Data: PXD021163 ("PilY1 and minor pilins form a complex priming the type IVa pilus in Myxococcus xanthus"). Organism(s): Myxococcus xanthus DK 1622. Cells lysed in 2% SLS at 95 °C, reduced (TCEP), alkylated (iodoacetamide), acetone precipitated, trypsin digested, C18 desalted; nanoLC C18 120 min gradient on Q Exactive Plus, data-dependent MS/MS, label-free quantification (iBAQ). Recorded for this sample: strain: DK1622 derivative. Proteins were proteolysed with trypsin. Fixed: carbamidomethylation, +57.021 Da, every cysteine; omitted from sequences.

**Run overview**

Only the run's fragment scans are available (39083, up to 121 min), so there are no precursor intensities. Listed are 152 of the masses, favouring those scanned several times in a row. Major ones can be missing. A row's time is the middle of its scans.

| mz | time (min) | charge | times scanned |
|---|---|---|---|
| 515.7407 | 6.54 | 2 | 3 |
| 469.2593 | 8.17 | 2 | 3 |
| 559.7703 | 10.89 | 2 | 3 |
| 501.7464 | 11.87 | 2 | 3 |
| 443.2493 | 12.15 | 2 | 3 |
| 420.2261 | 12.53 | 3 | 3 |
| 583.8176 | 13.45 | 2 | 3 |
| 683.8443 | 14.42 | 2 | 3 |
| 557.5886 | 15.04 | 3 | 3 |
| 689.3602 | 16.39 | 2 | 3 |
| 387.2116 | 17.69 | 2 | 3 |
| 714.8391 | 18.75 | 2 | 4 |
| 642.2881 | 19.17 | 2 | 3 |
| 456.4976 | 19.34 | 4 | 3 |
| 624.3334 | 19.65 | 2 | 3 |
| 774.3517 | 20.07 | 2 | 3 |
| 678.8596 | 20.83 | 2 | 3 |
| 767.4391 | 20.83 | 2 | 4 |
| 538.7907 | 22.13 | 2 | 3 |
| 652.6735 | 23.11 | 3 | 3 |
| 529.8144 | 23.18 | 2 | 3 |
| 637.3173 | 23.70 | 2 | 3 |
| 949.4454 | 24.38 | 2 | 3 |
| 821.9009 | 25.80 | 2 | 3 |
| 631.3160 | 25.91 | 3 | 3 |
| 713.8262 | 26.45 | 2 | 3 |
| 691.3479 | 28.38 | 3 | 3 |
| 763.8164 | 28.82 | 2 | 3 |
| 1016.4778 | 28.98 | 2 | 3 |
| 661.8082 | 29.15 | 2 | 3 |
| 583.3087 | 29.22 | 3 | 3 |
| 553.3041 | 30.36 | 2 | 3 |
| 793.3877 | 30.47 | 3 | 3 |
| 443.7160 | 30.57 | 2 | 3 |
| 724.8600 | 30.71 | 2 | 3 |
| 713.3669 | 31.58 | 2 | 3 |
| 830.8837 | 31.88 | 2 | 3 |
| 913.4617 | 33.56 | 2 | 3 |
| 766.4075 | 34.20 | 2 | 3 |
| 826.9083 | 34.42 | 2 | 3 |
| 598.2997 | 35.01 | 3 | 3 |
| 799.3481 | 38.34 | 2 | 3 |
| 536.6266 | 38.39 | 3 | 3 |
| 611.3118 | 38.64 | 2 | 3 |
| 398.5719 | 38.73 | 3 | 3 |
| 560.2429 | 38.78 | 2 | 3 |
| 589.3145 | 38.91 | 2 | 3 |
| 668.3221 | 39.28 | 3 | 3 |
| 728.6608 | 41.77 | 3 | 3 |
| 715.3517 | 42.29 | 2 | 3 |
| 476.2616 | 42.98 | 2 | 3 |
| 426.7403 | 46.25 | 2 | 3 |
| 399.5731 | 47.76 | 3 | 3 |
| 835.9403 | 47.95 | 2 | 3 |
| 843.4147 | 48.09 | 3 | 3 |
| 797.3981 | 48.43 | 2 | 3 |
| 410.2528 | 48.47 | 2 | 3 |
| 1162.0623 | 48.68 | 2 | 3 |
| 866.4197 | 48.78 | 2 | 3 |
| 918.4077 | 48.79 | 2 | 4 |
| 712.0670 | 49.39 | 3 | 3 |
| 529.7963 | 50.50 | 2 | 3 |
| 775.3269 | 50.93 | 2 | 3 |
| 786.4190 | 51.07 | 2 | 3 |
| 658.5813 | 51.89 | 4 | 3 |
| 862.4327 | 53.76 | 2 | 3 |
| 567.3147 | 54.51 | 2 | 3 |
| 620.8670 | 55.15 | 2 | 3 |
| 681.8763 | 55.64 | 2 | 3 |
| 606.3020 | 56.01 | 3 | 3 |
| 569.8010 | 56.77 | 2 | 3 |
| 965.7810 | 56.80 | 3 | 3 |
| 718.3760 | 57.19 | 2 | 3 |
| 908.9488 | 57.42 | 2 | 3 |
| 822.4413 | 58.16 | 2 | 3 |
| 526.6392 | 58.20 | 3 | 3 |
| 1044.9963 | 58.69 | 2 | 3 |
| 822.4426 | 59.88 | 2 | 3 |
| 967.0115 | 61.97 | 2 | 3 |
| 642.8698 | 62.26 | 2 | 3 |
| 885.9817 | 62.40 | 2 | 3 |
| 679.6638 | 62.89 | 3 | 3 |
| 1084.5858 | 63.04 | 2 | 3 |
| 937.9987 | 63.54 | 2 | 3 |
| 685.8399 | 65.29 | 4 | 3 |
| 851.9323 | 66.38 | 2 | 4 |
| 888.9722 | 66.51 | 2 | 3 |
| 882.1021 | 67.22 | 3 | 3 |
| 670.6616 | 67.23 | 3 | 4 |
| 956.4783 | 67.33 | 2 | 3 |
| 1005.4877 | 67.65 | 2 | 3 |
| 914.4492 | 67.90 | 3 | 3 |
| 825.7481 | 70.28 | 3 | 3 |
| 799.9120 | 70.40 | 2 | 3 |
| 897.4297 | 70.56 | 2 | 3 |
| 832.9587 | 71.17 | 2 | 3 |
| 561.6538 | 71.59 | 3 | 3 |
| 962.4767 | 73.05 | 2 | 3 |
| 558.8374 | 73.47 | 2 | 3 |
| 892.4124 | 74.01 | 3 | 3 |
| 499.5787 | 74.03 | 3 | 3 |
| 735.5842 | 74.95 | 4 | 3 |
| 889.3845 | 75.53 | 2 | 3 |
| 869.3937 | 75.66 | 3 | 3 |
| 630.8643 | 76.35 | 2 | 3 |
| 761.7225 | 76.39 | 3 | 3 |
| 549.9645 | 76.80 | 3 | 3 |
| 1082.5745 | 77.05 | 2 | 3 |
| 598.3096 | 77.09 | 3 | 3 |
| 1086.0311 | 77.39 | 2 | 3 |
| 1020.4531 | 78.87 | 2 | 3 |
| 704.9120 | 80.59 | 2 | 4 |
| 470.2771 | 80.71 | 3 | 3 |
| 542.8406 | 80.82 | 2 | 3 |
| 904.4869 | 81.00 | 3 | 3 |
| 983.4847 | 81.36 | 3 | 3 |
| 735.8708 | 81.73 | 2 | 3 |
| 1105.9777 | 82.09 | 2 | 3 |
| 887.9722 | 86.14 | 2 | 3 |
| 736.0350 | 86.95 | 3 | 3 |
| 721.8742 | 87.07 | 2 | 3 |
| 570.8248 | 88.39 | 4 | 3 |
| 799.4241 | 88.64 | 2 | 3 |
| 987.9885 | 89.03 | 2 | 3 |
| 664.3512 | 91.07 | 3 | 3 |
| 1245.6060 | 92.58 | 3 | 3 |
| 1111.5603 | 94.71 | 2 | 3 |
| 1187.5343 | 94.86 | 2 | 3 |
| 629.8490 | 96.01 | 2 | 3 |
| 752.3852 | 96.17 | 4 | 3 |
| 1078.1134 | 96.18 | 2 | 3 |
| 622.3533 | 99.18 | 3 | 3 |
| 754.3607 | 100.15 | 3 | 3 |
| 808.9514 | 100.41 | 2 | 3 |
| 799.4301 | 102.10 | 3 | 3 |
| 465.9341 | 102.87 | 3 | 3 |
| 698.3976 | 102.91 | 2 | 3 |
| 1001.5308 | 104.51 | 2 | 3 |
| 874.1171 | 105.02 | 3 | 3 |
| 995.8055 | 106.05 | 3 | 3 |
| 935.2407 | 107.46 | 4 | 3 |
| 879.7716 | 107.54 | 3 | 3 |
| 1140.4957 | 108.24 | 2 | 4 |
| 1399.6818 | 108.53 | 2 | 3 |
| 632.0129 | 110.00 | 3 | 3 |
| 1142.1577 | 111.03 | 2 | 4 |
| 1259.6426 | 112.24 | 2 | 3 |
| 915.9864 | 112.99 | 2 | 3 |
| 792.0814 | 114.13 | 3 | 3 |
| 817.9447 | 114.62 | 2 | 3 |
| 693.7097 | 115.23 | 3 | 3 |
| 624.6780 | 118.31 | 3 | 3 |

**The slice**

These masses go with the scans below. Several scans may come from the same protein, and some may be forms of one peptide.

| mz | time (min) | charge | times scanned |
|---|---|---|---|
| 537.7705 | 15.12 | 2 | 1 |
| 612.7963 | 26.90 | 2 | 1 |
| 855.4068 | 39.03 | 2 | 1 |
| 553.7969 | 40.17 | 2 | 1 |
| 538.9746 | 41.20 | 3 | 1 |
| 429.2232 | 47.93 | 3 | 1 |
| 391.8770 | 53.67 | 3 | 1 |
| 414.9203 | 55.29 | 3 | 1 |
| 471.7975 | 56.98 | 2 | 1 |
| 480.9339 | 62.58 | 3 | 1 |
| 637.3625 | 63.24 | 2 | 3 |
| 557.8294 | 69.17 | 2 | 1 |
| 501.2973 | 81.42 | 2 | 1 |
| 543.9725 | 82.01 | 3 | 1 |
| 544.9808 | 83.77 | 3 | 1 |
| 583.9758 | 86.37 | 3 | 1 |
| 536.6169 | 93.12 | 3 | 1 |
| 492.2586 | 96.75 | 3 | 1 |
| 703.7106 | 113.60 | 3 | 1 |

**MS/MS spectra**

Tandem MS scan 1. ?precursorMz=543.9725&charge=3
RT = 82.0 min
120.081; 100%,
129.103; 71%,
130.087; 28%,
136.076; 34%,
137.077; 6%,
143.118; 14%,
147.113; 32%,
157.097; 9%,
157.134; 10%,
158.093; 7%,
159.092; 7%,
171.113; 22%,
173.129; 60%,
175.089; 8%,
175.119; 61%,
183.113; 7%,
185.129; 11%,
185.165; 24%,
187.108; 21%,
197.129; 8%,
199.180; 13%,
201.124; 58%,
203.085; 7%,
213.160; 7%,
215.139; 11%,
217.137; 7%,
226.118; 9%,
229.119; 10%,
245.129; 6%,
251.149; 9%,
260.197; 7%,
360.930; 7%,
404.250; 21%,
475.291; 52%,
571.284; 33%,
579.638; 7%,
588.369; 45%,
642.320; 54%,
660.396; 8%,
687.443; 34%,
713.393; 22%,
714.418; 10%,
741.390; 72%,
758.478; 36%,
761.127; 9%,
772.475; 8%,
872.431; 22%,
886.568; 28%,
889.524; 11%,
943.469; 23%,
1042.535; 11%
Annotation: {"b7": 741.390, "y1-H2O": 129.103, "SL-CO internal": 173.129, "SL internal": 201.124, "b6": 642.320, "y5": 475.291, "y6": 588.369, "y8": 758.478, "y7": 687.443, "b5": 571.284, "y1": 147.113, "y1-NH3": 130.087, "VL-CO internal": 185.165, "b9": 943.469, "a7": 713.393, "AV internal": 171.113, "b8": 872.431, "y4": 404.250, "AV-CO internal": 143.118, "LA internal": 185.129, "b10": 1042.535, "y9": 889.524, "LA-CO internal": 157.134, "MA-CO internal": 175.089, "VL internal": 213.160, "SL-H2O internal": 183.113, "y2": 260.197, "MA internal": 203.085}
Best candidate: LREGDAVMAVLAGSLK - very strong
Protein: DNA topoisomerase (ATP-hydrolyzing) (MXAN_2485, Q1D9G9)

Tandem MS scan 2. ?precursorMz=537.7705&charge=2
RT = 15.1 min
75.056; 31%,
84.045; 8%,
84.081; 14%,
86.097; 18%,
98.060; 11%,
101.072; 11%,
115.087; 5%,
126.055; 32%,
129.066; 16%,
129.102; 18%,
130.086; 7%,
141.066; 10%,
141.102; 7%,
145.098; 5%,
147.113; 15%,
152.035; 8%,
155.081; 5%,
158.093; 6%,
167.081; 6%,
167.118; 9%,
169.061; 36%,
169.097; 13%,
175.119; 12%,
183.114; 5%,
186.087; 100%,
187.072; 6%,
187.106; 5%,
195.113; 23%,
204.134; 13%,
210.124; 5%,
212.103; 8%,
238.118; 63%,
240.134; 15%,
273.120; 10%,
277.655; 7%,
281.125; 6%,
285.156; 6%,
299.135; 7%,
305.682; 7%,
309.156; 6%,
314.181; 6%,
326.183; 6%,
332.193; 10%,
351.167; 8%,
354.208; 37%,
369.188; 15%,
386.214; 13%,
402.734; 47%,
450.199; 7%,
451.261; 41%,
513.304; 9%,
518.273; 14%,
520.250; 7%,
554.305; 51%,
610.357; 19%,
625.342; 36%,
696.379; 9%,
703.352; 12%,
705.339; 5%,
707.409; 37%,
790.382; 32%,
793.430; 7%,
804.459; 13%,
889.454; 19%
Annotation: {"b2": 186.087, "b2-NH3": 169.061, "y7": 790.382, "y8": 889.454, "y1-H2O": 129.102, "y1": 147.113, "K-NH3 immonium": 84.081, "y4": 518.273, "y2": 204.134, "y6": 703.352, "Q immonium": 101.072, "SGQ internal": 273.120, "y3": 332.193, "Q-NH3 immonium": 84.045, "y1-NH3": 130.086, "b3": 285.156, "a2": 158.093, "y3-H2O": 314.181, "y2-NH3": 187.106}
Best candidate: GQVSGQWQGK - very strong
Protein: Glycosyl transferase, group 1 (MXAN_7441, Q1CVM7)

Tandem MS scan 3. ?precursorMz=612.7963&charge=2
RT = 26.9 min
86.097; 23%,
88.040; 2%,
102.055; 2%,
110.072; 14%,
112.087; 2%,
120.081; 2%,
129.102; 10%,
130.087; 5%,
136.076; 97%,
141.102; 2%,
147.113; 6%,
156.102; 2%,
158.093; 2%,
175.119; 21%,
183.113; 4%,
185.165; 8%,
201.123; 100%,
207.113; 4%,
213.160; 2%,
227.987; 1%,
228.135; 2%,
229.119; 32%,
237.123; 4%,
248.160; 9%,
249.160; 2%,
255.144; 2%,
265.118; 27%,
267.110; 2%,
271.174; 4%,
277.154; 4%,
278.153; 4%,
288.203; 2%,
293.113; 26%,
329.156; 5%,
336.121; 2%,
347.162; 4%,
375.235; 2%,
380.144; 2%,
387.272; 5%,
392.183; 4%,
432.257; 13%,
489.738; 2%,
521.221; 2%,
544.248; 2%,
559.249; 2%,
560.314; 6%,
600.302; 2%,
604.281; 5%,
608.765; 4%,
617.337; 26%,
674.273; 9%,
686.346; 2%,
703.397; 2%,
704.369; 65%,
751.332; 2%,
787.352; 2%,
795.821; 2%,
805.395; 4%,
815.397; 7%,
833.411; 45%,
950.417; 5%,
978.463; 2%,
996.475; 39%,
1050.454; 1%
Annotation: {"a2": 201.123, "Y immonium": 136.076, "y7": 704.369, "y8": 833.411, "y9": 996.475, "b2": 229.119, "YE-CO internal": 265.118, "YE internal": 293.113, "y6": 617.337, "L/I immonium": 86.097, "y1": 175.119, "y4": 432.257, "y8-H2O": 815.397, "y5": 560.314, "prec-NH3^2+": 604.281, "b3": 392.183, "y2-NH3": 271.174, "IY internal": 277.154, "YES internal": 380.144, "y9-H2O": 978.463, "y9-H2O^2+": 489.738, "y3": 375.235, "y2": 288.203, "R-NH3 immonium": 112.087, "E immonium": 102.055, "IY-CO internal": 249.160, "y1-NH3": 158.093, "a1": 88.040, "b4": 521.221}
Best candidate: DIYESGQGSIR - very strong
Protein: DNA topoisomerase (ATP-hydrolyzing) (MXAN_2485, Q1D9G9)

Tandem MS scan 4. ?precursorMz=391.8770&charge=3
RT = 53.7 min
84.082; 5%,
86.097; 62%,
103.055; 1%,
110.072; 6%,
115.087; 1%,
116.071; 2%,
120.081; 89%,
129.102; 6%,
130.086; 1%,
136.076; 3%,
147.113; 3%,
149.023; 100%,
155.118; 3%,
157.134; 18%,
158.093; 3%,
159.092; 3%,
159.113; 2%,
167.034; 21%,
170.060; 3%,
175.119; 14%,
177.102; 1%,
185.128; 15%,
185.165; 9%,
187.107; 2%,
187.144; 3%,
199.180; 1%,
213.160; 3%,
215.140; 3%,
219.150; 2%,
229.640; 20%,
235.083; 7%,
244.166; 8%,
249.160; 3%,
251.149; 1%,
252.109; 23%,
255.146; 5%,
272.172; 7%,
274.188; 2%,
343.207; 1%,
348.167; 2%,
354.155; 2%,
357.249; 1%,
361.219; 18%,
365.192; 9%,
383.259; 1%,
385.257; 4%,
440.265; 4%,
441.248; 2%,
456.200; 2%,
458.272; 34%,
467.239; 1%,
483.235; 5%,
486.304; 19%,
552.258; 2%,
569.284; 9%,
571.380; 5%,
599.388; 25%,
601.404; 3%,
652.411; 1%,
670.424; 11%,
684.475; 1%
Annotation: {"F immonium": 120.081, "L/I immonium": 86.097, "y4": 458.272, "b2": 252.109, "y4^2+": 229.640, "y3": 361.219, "y1": 175.119, "b3": 365.192, "b5": 569.284, "b2-NH3": 235.083, "H immonium": 110.072, "y4-H2O": 440.265, "y1-NH3": 158.093, "b3-NH3": 348.167, "y4-NH3": 441.248, "SV internal": 187.107, "y2": 274.188, "b5-NH3": 552.258, "SV-CO internal": 159.113, "HI internal": 251.149, "y3-H2O": 343.207}
Best candidate: NHIFGFPSVR - very strong
Protein: Glycosyl transferase, group 1 (MXAN_7441, Q1CVM7)
Probable co-eluting peptide: LALTIPR (2+), giving b2 185.128, y2 272.172, y3 385.257, y4 486.304, y5 599.388, y6 670.424

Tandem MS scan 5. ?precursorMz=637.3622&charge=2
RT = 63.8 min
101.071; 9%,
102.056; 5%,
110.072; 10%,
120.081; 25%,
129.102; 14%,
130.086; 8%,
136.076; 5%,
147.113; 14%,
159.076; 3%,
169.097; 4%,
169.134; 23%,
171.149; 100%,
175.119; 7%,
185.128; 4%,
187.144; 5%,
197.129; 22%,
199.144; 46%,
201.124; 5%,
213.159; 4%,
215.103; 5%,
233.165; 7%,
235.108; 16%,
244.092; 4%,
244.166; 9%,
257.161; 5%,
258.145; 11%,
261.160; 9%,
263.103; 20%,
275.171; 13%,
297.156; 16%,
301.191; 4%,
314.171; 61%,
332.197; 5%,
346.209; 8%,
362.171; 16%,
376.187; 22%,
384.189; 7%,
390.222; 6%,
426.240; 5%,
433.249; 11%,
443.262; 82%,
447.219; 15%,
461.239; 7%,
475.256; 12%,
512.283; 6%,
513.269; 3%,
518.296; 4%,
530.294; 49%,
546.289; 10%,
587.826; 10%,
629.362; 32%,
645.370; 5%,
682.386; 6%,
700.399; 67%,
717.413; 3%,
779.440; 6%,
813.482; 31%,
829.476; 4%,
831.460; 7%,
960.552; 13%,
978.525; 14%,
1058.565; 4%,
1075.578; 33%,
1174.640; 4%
Annotation: {"a2": 171.149, "y4": 443.262, "y7": 700.399, "b3": 314.171, "y5": 530.294, "b2": 199.144, "y10": 1075.578, "y6": 629.362, "y8": 813.482, "F immonium": 120.081, "DFL internal": 376.187, "DF internal": 263.103, "DF-CO internal": 235.108, "PAQ internal": 297.156, "VDF internal": 362.171, "y1": 147.113, "y1-H2O": 129.102, "y2": 275.171, "y9": 960.552, "VDFL internal": 475.256, "y2-NH3": 258.145, "y11^2+": 587.826, "FL internal": 261.160, "Q immonium": 101.071, "y1-NH3": 130.086, "y3": 346.209, "FL-CO internal": 233.165, "b4": 461.239, "SPAQ internal": 384.189, "b8": 831.460, "y7-H2O": 682.386, "y5-H2O": 512.283, "FLA internal": 332.197, "VD internal": 215.103, "y2-H2O": 257.161, "LA internal": 185.128, "y11": 1174.640, "PA internal": 169.097, "y5-NH3": 513.269}
Best candidate: VVDFLAVSPAQK - very strong
Protein: DNA topoisomerase (ATP-hydrolyzing) (MXAN_2485, Q1D9G9)

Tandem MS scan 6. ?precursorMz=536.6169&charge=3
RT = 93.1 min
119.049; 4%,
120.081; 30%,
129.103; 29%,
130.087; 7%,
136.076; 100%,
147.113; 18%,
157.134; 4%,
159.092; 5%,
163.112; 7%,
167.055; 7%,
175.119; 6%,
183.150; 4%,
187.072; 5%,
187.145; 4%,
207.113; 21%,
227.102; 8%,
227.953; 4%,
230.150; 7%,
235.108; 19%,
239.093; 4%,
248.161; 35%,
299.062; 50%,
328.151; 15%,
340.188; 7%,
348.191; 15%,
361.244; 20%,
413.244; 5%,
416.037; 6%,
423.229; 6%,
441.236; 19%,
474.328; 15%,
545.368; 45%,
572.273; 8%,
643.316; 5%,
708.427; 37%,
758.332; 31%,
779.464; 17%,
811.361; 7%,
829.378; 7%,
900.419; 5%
Annotation: none made
Best candidate: no peptide assigned

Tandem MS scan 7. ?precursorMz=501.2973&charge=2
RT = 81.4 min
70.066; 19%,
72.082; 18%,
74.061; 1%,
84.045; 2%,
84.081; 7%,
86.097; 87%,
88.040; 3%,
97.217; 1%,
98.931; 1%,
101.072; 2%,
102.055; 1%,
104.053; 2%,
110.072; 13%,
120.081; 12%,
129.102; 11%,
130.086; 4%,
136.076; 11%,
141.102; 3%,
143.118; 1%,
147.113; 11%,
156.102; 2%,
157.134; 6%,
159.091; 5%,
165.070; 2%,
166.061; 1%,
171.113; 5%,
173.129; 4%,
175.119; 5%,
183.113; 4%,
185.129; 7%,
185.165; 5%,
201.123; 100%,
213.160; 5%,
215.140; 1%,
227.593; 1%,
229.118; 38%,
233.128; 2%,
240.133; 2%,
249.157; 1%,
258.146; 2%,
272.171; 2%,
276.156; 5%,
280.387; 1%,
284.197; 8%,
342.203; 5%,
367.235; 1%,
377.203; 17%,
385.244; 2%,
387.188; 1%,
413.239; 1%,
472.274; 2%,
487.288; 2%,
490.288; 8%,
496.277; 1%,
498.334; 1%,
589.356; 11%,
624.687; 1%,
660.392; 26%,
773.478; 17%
Annotation: {"a2": 201.123, "L/I immonium": 86.097, "b2": 229.118, "y6": 660.392, "V immonium": 72.082, "y3": 377.203, "y7": 773.478, "y1-H2O": 129.102, "y5": 589.356, "y1": 147.113, "y4": 490.288, "LAV internal": 284.197, "K-NH3 immonium": 84.081, "LA internal": 185.129, "LA-CO internal": 157.134, "AV internal": 171.113, "VL-CO internal": 185.165, "y2": 276.156, "b3": 342.203, "VL internal": 213.160, "y1-NH3": 130.086, "a1": 88.040, "y2-H2O": 258.146, "a4": 385.244, "y4-H2O": 472.274, "E-H2O immonium": 84.045, "T immonium": 74.061, "E immonium": 102.055, "LT internal": 215.140, "AV-CO internal": 143.118, "b4": 413.239}
Best candidate: DLLAVLTEK - very strong
Protein: DNA topoisomerase (ATP-hydrolyzing) (MXAN_2485, Q1D9G9)

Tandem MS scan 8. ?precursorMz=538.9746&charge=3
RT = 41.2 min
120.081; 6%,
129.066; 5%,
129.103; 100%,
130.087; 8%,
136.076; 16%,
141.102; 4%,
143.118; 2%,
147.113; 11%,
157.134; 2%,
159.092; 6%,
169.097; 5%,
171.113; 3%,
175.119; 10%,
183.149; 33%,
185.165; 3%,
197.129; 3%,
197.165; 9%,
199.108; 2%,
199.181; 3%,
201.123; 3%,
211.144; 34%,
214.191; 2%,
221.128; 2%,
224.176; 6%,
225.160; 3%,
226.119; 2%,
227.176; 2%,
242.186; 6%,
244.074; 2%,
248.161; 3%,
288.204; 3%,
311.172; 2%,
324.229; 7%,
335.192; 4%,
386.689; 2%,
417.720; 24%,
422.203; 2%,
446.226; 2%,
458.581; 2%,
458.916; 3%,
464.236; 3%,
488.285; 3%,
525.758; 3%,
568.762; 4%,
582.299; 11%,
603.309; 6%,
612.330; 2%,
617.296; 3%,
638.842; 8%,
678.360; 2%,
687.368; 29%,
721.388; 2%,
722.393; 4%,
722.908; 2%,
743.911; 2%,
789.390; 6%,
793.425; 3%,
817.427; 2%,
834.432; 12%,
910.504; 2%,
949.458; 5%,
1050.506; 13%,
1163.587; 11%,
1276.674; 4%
Annotation: {"y1-H2O": 129.103, "y12^2+": 687.368, "y7^2+": 417.720, "y9": 1050.506, "y7": 834.432, "y1": 147.113, "y10^2+": 582.299, "y10": 1163.587, "y1-NH3": 130.087, "y11^2+": 638.842, "LPL internal": 324.229, "y3-H2O^2+": 159.092, "b2": 242.186, "b2-H2O": 224.176, "y8": 949.458, "y3": 335.192, "y11": 1276.674, "y2": 248.161, "y4": 464.236, "y9^2+": 525.758, "b2-NH3": 225.160, "y12^3+ iso1": 458.916, "y12^3+": 458.581, "y12-H2O^2+": 678.360, "a2": 214.191, "y13^2+": 743.911, "y4-H2O": 446.226}
Best candidate: KLPLITDVRDESTK - very strong
Protein: DNA topoisomerase (ATP-hydrolyzing) (MXAN_2485, Q1D9G9)

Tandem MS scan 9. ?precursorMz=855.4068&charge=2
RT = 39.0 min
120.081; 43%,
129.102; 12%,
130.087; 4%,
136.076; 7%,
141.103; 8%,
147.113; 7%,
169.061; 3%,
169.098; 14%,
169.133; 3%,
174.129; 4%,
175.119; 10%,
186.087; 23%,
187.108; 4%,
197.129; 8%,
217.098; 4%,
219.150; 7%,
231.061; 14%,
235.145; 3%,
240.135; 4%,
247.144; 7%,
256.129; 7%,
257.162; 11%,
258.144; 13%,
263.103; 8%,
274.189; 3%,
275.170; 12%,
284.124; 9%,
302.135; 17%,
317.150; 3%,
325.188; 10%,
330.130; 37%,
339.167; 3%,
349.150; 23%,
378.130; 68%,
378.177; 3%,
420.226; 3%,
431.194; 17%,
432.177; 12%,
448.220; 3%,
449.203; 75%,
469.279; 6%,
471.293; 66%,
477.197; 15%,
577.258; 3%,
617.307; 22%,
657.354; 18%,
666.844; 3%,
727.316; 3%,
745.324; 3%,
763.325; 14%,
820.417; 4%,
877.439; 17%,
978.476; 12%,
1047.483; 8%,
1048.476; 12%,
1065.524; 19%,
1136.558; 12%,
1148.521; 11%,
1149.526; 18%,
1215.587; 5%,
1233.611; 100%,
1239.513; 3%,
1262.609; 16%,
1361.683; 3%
Annotation: {"y12": 1233.611, "a4": 449.203, "b3": 378.130, "y4": 471.293, "F immonium": 120.081, "N(+0.98)DV internal": 330.130, "y12^2+": 617.307, "y10": 1065.524, "y6": 657.354, "y8": 877.439, "b4": 477.197, "PA internal": 169.098, "N(+0.98)D internal": 231.061, "y2-NH3": 258.144, "y11": 1136.558, "y10-NH3": 1048.476, "y1-H2O": 129.102, "y2": 275.170, "y9": 978.476, "y2-H2O": 257.162, "PVQ internal": 325.188, "GEP internal": 284.124, "PA-CO internal": 141.103, "b2": 263.103, "VP internal": 197.129, "y1": 147.113, "PAS internal": 256.129, "Y immonium": 136.076, "y12-H2O": 1215.587, "y1-NH3": 130.087, "y7": 820.417, "PASTGY internal": 577.258, "VP-CO internal": 169.133, "y13^2+": 666.844, "b12": 1239.513}
Best candidate: FN(+0.98)DVPASTGYGEPVQK - very strong
Protein: DNA topoisomerase (ATP-hydrolyzing) (MXAN_2485, Q1D9G9)

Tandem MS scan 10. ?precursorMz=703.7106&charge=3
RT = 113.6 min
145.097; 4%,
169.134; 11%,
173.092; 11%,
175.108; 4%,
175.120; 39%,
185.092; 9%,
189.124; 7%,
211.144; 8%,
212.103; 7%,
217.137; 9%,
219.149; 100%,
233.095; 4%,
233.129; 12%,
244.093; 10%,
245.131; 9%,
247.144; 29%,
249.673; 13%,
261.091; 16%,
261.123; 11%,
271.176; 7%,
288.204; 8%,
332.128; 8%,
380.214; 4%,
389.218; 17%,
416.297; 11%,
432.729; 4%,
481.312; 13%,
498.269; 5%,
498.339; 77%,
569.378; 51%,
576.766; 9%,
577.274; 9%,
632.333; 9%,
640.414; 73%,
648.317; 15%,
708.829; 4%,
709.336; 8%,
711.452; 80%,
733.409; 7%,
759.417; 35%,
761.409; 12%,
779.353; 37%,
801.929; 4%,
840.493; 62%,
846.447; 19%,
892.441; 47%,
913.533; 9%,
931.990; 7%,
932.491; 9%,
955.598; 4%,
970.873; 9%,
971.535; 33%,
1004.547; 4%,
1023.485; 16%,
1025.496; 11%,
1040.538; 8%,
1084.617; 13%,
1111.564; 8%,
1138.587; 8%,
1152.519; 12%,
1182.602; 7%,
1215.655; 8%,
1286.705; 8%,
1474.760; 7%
Annotation: {"a2": 219.149, "y7": 711.452, "y4": 498.339, "y6": 640.414, "y8": 840.493, "y5": 569.378, "y1": 175.120, "y9": 971.535, "b2": 247.144, "PYK internal": 389.218, "ME internal": 261.091, "PYKGMA internal": 648.317, "y4^2+": 249.673, "y4-NH3": 481.312, "y10": 1084.617, "PY-CO internal": 233.129, "b9": 1025.496, "PY internal": 261.123, "ML-CO internal": 217.137, "ML internal": 245.131, "y17^2+ iso1": 932.491, "MEA internal": 332.128, "PL internal": 211.144, "y11": 1215.655, "y12": 1286.705, "y2": 288.204, "b10": 1138.587, "y14": 1474.760, "y17^2+": 931.990, "y2-NH3": 271.176, "ME-CO internal": 233.095, "y15^2+": 801.929}
Best candidate: FVPYKGMAMLMEAAAPLIR - very strong
Protein: Glycosyl transferase, group 1 (MXAN_7441, Q1CVM7)

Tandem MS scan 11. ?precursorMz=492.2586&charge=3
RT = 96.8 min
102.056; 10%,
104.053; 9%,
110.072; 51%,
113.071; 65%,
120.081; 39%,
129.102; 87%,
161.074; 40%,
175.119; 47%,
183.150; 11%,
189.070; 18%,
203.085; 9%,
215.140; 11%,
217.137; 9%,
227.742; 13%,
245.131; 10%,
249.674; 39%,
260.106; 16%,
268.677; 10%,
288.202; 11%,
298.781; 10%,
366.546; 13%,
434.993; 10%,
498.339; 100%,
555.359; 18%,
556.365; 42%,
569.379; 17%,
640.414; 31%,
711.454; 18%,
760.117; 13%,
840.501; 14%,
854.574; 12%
Compared with scan 10, the neutral mass is about 634.36 Da lighter. The peaks in common include that scan's y1, y2, y4, y4^2+, y5, y6, y7 and y8.
Annotation: {"y4": 498.339, "y1": 175.119, "a2": 161.074, "y4^2+": 249.674, "y6": 640.414, "y7": 711.454, "b2": 189.070, "y5": 569.379, "b3": 260.106, "y8": 840.501, "y2": 288.202, "E immonium": 102.056, "ML internal": 245.131, "MA internal": 203.085, "ML-CO internal": 217.137, "M immonium": 104.053}
Best candidate: GMAMLMEAAAPLIR - very strong
Protein: Glycosyl transferase, group 1 (MXAN_7441, Q1CVM7)

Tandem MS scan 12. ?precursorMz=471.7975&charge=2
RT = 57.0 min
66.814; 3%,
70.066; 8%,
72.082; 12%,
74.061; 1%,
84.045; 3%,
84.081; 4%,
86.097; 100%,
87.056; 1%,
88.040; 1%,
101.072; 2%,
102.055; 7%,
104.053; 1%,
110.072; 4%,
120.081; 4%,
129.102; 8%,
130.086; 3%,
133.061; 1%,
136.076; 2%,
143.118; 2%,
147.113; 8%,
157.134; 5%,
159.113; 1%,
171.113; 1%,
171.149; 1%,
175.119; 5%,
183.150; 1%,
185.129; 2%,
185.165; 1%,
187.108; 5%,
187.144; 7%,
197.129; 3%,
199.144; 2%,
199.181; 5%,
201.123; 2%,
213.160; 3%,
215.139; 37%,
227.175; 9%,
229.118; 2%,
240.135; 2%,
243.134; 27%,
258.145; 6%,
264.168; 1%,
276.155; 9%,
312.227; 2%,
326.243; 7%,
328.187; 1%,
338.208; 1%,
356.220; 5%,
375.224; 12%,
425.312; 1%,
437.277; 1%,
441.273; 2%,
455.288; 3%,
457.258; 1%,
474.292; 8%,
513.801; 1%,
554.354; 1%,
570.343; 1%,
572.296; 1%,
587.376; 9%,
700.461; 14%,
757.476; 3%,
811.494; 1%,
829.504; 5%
Annotation: {"L/I immonium": 86.097, "a2": 215.139, "b2": 243.134, "y6": 700.461, "y3": 375.224, "V immonium": 72.082, "IL internal": 227.175, "y5": 587.376, "y2": 276.155, "y4": 474.292, "y1-H2O": 129.102, "y1": 147.113, "E immonium": 102.055, "ILV internal": 326.243, "y2-H2O": 258.145, "IL-CO internal": 199.181, "y7": 829.504, "b3": 356.220, "K-NH3 immonium": 84.081, "LV internal": 213.160, "E-H2O immonium": 84.045, "EILV internal": 455.288, "y1-NH3": 130.086, "VE internal": 229.118, "LVVE internal": 441.273, "VE-CO internal": 201.123, "VV internal": 199.144, "LVV internal": 312.227, "VV-CO internal": 171.149, "VVE internal": 328.187, "b3-H2O": 338.208, "ILVV internal": 425.312, "LV-CO internal": 185.165, "y7-H2O": 811.494}
Best candidate: LEILVVEK - very strong
Protein: DNA topoisomerase (ATP-hydrolyzing) (MXAN_2485, Q1D9G9)

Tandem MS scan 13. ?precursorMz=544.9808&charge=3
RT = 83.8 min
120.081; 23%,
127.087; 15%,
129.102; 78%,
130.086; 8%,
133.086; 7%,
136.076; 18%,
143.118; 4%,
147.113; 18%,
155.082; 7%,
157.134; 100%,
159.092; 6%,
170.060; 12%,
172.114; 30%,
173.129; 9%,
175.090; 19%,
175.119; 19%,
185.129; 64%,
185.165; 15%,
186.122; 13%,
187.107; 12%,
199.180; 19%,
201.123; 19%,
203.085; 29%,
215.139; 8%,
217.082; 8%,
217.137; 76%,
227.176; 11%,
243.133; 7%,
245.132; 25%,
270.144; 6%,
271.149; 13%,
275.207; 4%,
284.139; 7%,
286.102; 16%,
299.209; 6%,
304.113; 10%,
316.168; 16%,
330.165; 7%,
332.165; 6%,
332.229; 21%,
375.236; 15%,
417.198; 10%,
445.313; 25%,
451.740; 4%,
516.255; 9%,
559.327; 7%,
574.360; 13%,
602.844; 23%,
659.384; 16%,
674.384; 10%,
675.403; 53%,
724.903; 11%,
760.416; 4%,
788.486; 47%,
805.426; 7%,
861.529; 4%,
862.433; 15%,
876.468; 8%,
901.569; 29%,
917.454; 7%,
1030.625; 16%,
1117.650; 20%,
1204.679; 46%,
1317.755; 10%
Annotation: {"a2": 157.134, "y1-H2O": 129.102, "ML-CO internal": 217.137, "b2": 185.129, "y6": 675.403, "y7": 788.486, "y11": 1204.679, "y8": 901.569, "AM internal": 203.085, "y4": 445.313, "ML internal": 245.132, "y11^2+": 602.844, "y3": 332.229, "y10": 1117.650, "AM-CO internal": 175.090, "LL-CO internal": 199.180, "LS internal": 201.123, "y1": 147.113, "y9": 1030.625, "SSE-H2O internal": 286.102, "y12^2+": 659.384, "b3": 316.168, "y5": 574.360, "GK internal": 186.122, "y13^2+": 724.903, "LL internal": 227.176, "LSSE internal": 417.198, "y12": 1317.755, "SSE internal": 304.113, "LS-CO internal": 173.129, "SE internal": 217.082, "LT internal": 215.139, "y1-NH3": 130.086, "SEL internal": 330.165, "EL internal": 243.133, "y10^2+": 559.327, "MLS internal": 332.165, "LGK internal": 299.209, "y2": 275.207, "y14^2+": 760.416}
Best candidate: LAMLSSELLTELGKK - very strong
Protein: DNA topoisomerase (ATP-hydrolyzing) (MXAN_2485, Q1D9G9)

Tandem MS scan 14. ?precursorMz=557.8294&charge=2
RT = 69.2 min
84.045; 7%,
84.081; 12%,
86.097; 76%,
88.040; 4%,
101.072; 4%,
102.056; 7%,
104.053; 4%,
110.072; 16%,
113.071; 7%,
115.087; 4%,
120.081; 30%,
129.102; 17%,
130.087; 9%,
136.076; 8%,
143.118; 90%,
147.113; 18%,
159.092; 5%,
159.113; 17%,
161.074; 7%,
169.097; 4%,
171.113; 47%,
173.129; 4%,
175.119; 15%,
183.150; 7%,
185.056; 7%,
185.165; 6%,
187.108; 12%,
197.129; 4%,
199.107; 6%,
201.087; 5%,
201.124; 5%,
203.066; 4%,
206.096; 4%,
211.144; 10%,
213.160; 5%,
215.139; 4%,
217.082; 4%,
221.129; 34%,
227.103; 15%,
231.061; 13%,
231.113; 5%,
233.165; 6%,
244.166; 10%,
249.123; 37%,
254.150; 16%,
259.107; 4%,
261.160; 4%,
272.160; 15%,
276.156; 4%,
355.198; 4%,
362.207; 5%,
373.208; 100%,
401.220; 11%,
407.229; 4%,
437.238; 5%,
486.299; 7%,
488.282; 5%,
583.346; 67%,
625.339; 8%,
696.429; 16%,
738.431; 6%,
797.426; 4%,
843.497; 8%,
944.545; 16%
Annotation: {"y3": 373.208, "a2": 143.118, "L/I immonium": 86.097, "y5": 583.346, "b2": 171.113, "TF internal": 249.123, "TF-CO internal": 221.129, "F immonium": 120.081, "y1": 147.113, "y1-H2O": 129.102, "y6": 696.429, "b3-H2O": 254.150, "y8": 944.545, "PE internal": 227.103, "b3": 272.160, "K-NH3 immonium": 84.081, "b4-H2O": 401.220, "IP internal": 211.144, "a3": 244.166, "y1-NH3": 130.087, "y7": 843.497, "E-H2O immonium": 84.045, "IP-CO internal": 183.150, "E immonium": 102.056, "FI-CO internal": 233.165, "PE-CO internal": 199.107, "VT internal": 201.124, "TFI internal": 362.207, "TF-H2O internal": 231.113, "PLPE internal": 437.238, "FI internal": 261.160, "y2": 276.156, "VT-CO internal": 173.129, "y3-H2O": 355.198}
Best candidate: AVTFIPLPEK - very strong
Protein: DNA topoisomerase (ATP-hydrolyzing) (MXAN_2485, Q1D9G9)

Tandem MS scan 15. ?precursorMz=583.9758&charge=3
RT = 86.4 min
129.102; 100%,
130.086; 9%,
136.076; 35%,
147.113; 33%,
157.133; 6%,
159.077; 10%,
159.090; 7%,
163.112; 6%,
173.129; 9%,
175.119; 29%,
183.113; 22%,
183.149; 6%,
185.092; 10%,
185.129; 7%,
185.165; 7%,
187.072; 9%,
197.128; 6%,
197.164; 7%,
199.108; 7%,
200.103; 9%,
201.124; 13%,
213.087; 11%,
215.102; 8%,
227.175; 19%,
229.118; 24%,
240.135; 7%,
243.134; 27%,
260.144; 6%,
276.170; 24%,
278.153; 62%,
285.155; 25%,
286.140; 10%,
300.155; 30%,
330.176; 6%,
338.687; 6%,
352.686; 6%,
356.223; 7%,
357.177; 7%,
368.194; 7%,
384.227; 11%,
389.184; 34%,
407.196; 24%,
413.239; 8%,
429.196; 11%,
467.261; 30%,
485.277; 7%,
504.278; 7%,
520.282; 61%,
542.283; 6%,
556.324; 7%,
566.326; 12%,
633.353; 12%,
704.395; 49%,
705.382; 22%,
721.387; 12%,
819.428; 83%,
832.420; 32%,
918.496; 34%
Annotation: {"y1-H2O": 129.102, "y7": 819.428, "y2": 278.153, "y4": 520.282, "y6": 704.395, "y8": 918.496, "y3-H2O": 389.184, "y1": 147.113, "b7": 832.420, "DAI internal": 300.155, "LE internal": 243.134, "y3": 407.196, "b2": 276.170, "LD internal": 229.118, "IL internal": 227.175, "LD-CO internal": 201.124, "LDEA internal": 429.196, "DA-CO internal": 159.077, "VDA internal": 286.140, "y1-NH3": 130.086, "AQ internal": 200.103, "DA internal": 187.072, "DAIL internal": 413.239, "VD internal": 215.102, "b4": 504.278, "AI internal": 185.129, "AI-CO internal": 157.133, "b6^2+": 352.686, "y2-H2O": 260.144}
Best candidate: FKLDEAQVDAILEMK - very strong
Protein: DNA topoisomerase (ATP-hydrolyzing) (MXAN_2485, Q1D9G9)

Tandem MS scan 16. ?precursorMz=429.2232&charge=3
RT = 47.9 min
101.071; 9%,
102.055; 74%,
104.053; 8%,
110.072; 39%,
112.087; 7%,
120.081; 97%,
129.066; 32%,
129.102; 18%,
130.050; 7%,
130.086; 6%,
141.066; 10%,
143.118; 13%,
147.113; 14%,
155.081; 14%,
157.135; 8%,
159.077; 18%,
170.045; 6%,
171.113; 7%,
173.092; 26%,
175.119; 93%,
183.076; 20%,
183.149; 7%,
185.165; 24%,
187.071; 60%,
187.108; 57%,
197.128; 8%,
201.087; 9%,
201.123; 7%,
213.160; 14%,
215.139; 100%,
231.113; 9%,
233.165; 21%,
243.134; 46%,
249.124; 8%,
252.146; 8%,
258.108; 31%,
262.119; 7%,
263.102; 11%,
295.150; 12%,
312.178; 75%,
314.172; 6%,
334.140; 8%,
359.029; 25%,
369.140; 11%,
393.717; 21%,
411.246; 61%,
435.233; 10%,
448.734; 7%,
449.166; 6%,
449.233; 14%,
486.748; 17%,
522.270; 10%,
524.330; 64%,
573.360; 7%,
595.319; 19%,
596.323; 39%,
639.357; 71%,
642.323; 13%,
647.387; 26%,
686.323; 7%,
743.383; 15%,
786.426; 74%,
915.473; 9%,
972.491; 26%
Annotation: {"a2": 215.139, "F immonium": 120.081, "y1": 175.119, "y2": 312.178, "y6": 786.426, "E immonium": 102.055, "y5": 639.357, "y4": 524.330, "y3": 411.246, "GE internal": 187.071, "b2": 243.134, "H immonium": 110.072, "AG internal": 129.066, "EAG internal": 258.108, "EA-CO internal": 173.092, "y8": 972.491, "LV-CO internal": 185.165, "y6^2+": 393.717, "EA-H2O internal": 183.076, "GE-CO internal": 159.077, "y8^2+": 486.748, "LV internal": 213.160, "y7-H2O^2+": 449.233, "y2-NH3": 295.150, "FD internal": 263.102, "y9^2+": 522.270, "y7": 915.473, "EA internal": 201.087, "AG-CO internal": 101.071, "GEF internal": 334.140, "R-NH3 immonium": 112.087, "GEFD internal": 449.166, "b3": 314.172}
Best candidate: IEAGEFDLVHR - very strong
Protein: Glycosyl transferase, group 1 (MXAN_7441, Q1CVM7)

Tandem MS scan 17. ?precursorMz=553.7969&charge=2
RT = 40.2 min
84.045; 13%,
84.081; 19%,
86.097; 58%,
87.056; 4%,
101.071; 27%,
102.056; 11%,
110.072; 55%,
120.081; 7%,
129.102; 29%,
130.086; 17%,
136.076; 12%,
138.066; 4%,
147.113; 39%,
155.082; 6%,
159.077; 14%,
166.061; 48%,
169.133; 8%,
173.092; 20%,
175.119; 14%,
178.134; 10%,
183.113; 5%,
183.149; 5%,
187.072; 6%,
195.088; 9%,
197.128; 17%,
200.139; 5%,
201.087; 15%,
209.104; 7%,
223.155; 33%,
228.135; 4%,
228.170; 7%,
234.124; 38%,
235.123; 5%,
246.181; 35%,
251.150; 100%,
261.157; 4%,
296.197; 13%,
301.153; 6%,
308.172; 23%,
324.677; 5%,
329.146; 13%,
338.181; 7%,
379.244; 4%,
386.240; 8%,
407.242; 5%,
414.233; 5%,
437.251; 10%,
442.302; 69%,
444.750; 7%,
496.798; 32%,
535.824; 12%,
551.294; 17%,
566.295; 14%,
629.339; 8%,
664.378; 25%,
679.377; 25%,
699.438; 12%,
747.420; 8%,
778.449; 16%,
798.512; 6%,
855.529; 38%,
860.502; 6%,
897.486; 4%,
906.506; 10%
Annotation: {"L/I immonium": 86.097, "Q immonium": 101.071, "y5": 679.377, "a2": 173.092, "y6": 778.449, "b2": 201.087, "y1": 175.119, "y4": 566.295, "E-H2O immonium": 84.045, "b3": 329.146, "Y immonium": 136.076, "E immonium": 102.056, "y7": 906.506, "y3": 437.251, "y7-H2O^2+": 444.750, "y2": 338.181, "a3": 301.153}
Best candidate: AEQVLEVYR - very strong
Protein: Glycosyl transferase, group 1 (MXAN_7441, Q1CVM7)
Probable co-eluting peptide: LHGVSGIPVVK (2+), giving y1 147.113, y2 246.181, b2 251.150, b3 308.172, b4 407.242, y4 442.302, b6 551.294, b7 664.378, y7 699.438, y8 798.512, y9 855.529, b9 860.502

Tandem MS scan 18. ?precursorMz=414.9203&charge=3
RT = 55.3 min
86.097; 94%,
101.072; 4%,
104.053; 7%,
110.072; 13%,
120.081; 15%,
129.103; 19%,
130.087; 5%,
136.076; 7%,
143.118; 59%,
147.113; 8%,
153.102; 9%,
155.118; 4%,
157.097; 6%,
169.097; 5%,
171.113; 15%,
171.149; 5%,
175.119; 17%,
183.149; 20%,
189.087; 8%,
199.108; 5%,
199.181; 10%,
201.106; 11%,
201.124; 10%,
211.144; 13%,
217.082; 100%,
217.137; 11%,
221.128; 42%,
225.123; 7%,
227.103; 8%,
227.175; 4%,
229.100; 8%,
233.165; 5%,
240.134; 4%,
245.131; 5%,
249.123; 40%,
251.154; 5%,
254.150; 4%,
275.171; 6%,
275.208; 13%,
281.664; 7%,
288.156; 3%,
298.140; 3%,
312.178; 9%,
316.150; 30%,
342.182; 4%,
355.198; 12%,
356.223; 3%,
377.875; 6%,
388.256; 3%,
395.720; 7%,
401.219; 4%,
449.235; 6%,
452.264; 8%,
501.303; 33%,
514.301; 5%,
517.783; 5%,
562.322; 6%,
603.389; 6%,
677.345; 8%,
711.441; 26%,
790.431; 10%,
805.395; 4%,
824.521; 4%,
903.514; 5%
Against scan 14, the neutral mass is about 128.09 Da heavier. Recurring here: that scan's b2 and y1. Moved by the same mass: that scan's y3 to 501.303 (y4 here), y5 to 711.441 (y6 here), y6 to 824.521 (y7 here).
Annotation: {"L/I immonium": 86.097, "a2": 143.118, "y4": 501.303, "y6": 711.441, "y1-H2O": 129.103, "b2": 171.113, "F immonium": 120.081, "y2": 275.208, "PEK internal": 355.198, "b2-H2O": 153.102, "y1": 147.113, "b5-H2O": 514.301, "y4^2+": 251.154, "y1-NH3": 130.087, "b3-H2O": 254.150, "y7": 824.521, "b4-H2O": 401.219, "y6^2+": 356.223}
Best candidate: AVTFIPLPEKK - very strong
Protein: DNA topoisomerase (ATP-hydrolyzing) (MXAN_2485, Q1D9G9)
Probable co-eluting peptide: LPMLLDLHHR (3+), giving y1 175.119, b2 211.144, y2 312.178, b3 342.182, y3 449.235, y4 562.322, y5 677.345, y6 790.431, y7 903.514

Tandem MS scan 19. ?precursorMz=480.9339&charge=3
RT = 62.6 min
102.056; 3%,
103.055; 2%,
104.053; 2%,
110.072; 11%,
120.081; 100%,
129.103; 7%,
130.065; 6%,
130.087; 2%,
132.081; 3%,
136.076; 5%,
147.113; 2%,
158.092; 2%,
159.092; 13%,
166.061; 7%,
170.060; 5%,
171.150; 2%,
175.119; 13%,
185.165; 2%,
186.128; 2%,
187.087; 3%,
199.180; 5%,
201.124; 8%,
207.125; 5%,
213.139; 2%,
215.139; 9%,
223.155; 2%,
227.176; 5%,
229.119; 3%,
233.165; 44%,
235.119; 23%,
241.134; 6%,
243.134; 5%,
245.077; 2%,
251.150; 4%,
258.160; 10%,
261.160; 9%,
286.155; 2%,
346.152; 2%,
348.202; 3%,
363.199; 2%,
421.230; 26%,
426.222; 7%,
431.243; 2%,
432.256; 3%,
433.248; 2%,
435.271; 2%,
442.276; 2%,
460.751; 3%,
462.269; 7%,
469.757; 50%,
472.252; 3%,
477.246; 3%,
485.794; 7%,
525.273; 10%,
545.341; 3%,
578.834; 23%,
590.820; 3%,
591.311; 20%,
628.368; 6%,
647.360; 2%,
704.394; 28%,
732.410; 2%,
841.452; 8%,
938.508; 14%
Annotation: {"F immonium": 120.081, "y8^2+": 469.757, "a2": 233.165, "y6": 704.394, "y7^2+": 421.230, "PH internal": 235.119, "y5": 591.311, "y8": 938.508, "y1": 175.119, "H immonium": 110.072, "y9-H2O^2+": 525.273, "b2": 261.160, "LE-CO internal": 215.139, "EV-CO internal": 201.124, "y7": 841.452, "y4": 462.269, "LL-CO internal": 199.180, "PH-CO internal": 207.125, "LE internal": 243.134, "LL internal": 227.176, "HL internal": 251.150, "E immonium": 102.056, "y8-H2O^2+": 460.751, "EV internal": 229.119, "LEPH internal": 477.246, "y10^2+": 590.820, "PHL internal": 348.202, "y11^2+": 647.360, "y3": 363.199, "HL-CO internal": 223.155, "y1-NH3": 158.092}
Best candidate: FLLEPHLEVSTR - very strong
Protein: DNA topoisomerase (ATP-hydrolyzing) (MXAN_2485, Q1D9G9)

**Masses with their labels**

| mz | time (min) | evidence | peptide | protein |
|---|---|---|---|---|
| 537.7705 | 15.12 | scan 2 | GQVSGQWQGK | Glycosyl transferase, group 1 (Q1CVM7) |
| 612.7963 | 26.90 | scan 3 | DIYESGQGSIR | DNA topoisomerase (ATP-hydrolyzing) (Q1D9G9) |
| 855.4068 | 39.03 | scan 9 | FN(+0.98)DVPASTGYGEPVQK | DNA topoisomerase (ATP-hydrolyzing) (Q1D9G9) |
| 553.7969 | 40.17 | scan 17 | AEQVLEVYR | Glycosyl transferase, group 1 (Q1CVM7) |
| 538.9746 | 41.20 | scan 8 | KLPLITDVRDESTK | DNA topoisomerase (ATP-hydrolyzing) (Q1D9G9) |
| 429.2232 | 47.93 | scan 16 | IEAGEFDLVHR | Glycosyl transferase, group 1 (Q1CVM7) |
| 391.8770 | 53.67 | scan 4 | NHIFGFPSVR | Glycosyl transferase, group 1 (Q1CVM7) |
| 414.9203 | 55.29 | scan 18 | AVTFIPLPEKK | DNA topoisomerase (ATP-hydrolyzing) (Q1D9G9) |
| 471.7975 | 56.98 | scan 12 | LEILVVEK | DNA topoisomerase (ATP-hydrolyzing) (Q1D9G9) |
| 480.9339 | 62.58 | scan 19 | FLLEPHLEVSTR | DNA topoisomerase (ATP-hydrolyzing) (Q1D9G9) |
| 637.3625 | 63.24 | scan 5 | VVDFLAVSPAQK | DNA topoisomerase (ATP-hydrolyzing) (Q1D9G9) |
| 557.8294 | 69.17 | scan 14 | AVTFIPLPEK | DNA topoisomerase (ATP-hydrolyzing) (Q1D9G9) |
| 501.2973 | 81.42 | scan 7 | DLLAVLTEK | DNA topoisomerase (ATP-hydrolyzing) (Q1D9G9) |
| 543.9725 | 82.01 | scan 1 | LREGDAVMAVLAGSLK | DNA topoisomerase (ATP-hydrolyzing) (Q1D9G9) |
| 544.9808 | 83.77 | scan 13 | LAMLSSELLTELGKK | DNA topoisomerase (ATP-hydrolyzing) (Q1D9G9) |
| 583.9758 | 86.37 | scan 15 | FKLDEAQVDAILEMK | DNA topoisomerase (ATP-hydrolyzing) (Q1D9G9) |
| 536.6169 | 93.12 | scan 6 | unknown | - |
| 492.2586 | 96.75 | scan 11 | GMAMLMEAAAPLIR | Glycosyl transferase, group 1 (Q1CVM7) |
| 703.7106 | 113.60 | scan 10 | FVPYKGMAMLMEAAAPLIR | Glycosyl transferase, group 1 (Q1CVM7) |

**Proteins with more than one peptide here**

- Scans 1, 3, 5, 7, 8, 9, 12, 13, 14, 15, 18 and 19: 12 peptides of DNA topoisomerase (ATP-hydrolyzing) (MXAN_2485, Q1D9G9). These scans cover residues 175-189, 280-290, 333-346, 468-482, 489-496, 586-601, 618-633, 671-682, 706-714, 746-757 and 802-812 of its 813 residues.
- Scans 2, 4, 10, 11, 16 and 17: 6 peptides of Glycosyl transferase, group 1 (MXAN_7441, Q1CVM7). These scans cover residues 164-174, 255-264, 299-317, 366-375 and 459-467 of its 484 residues.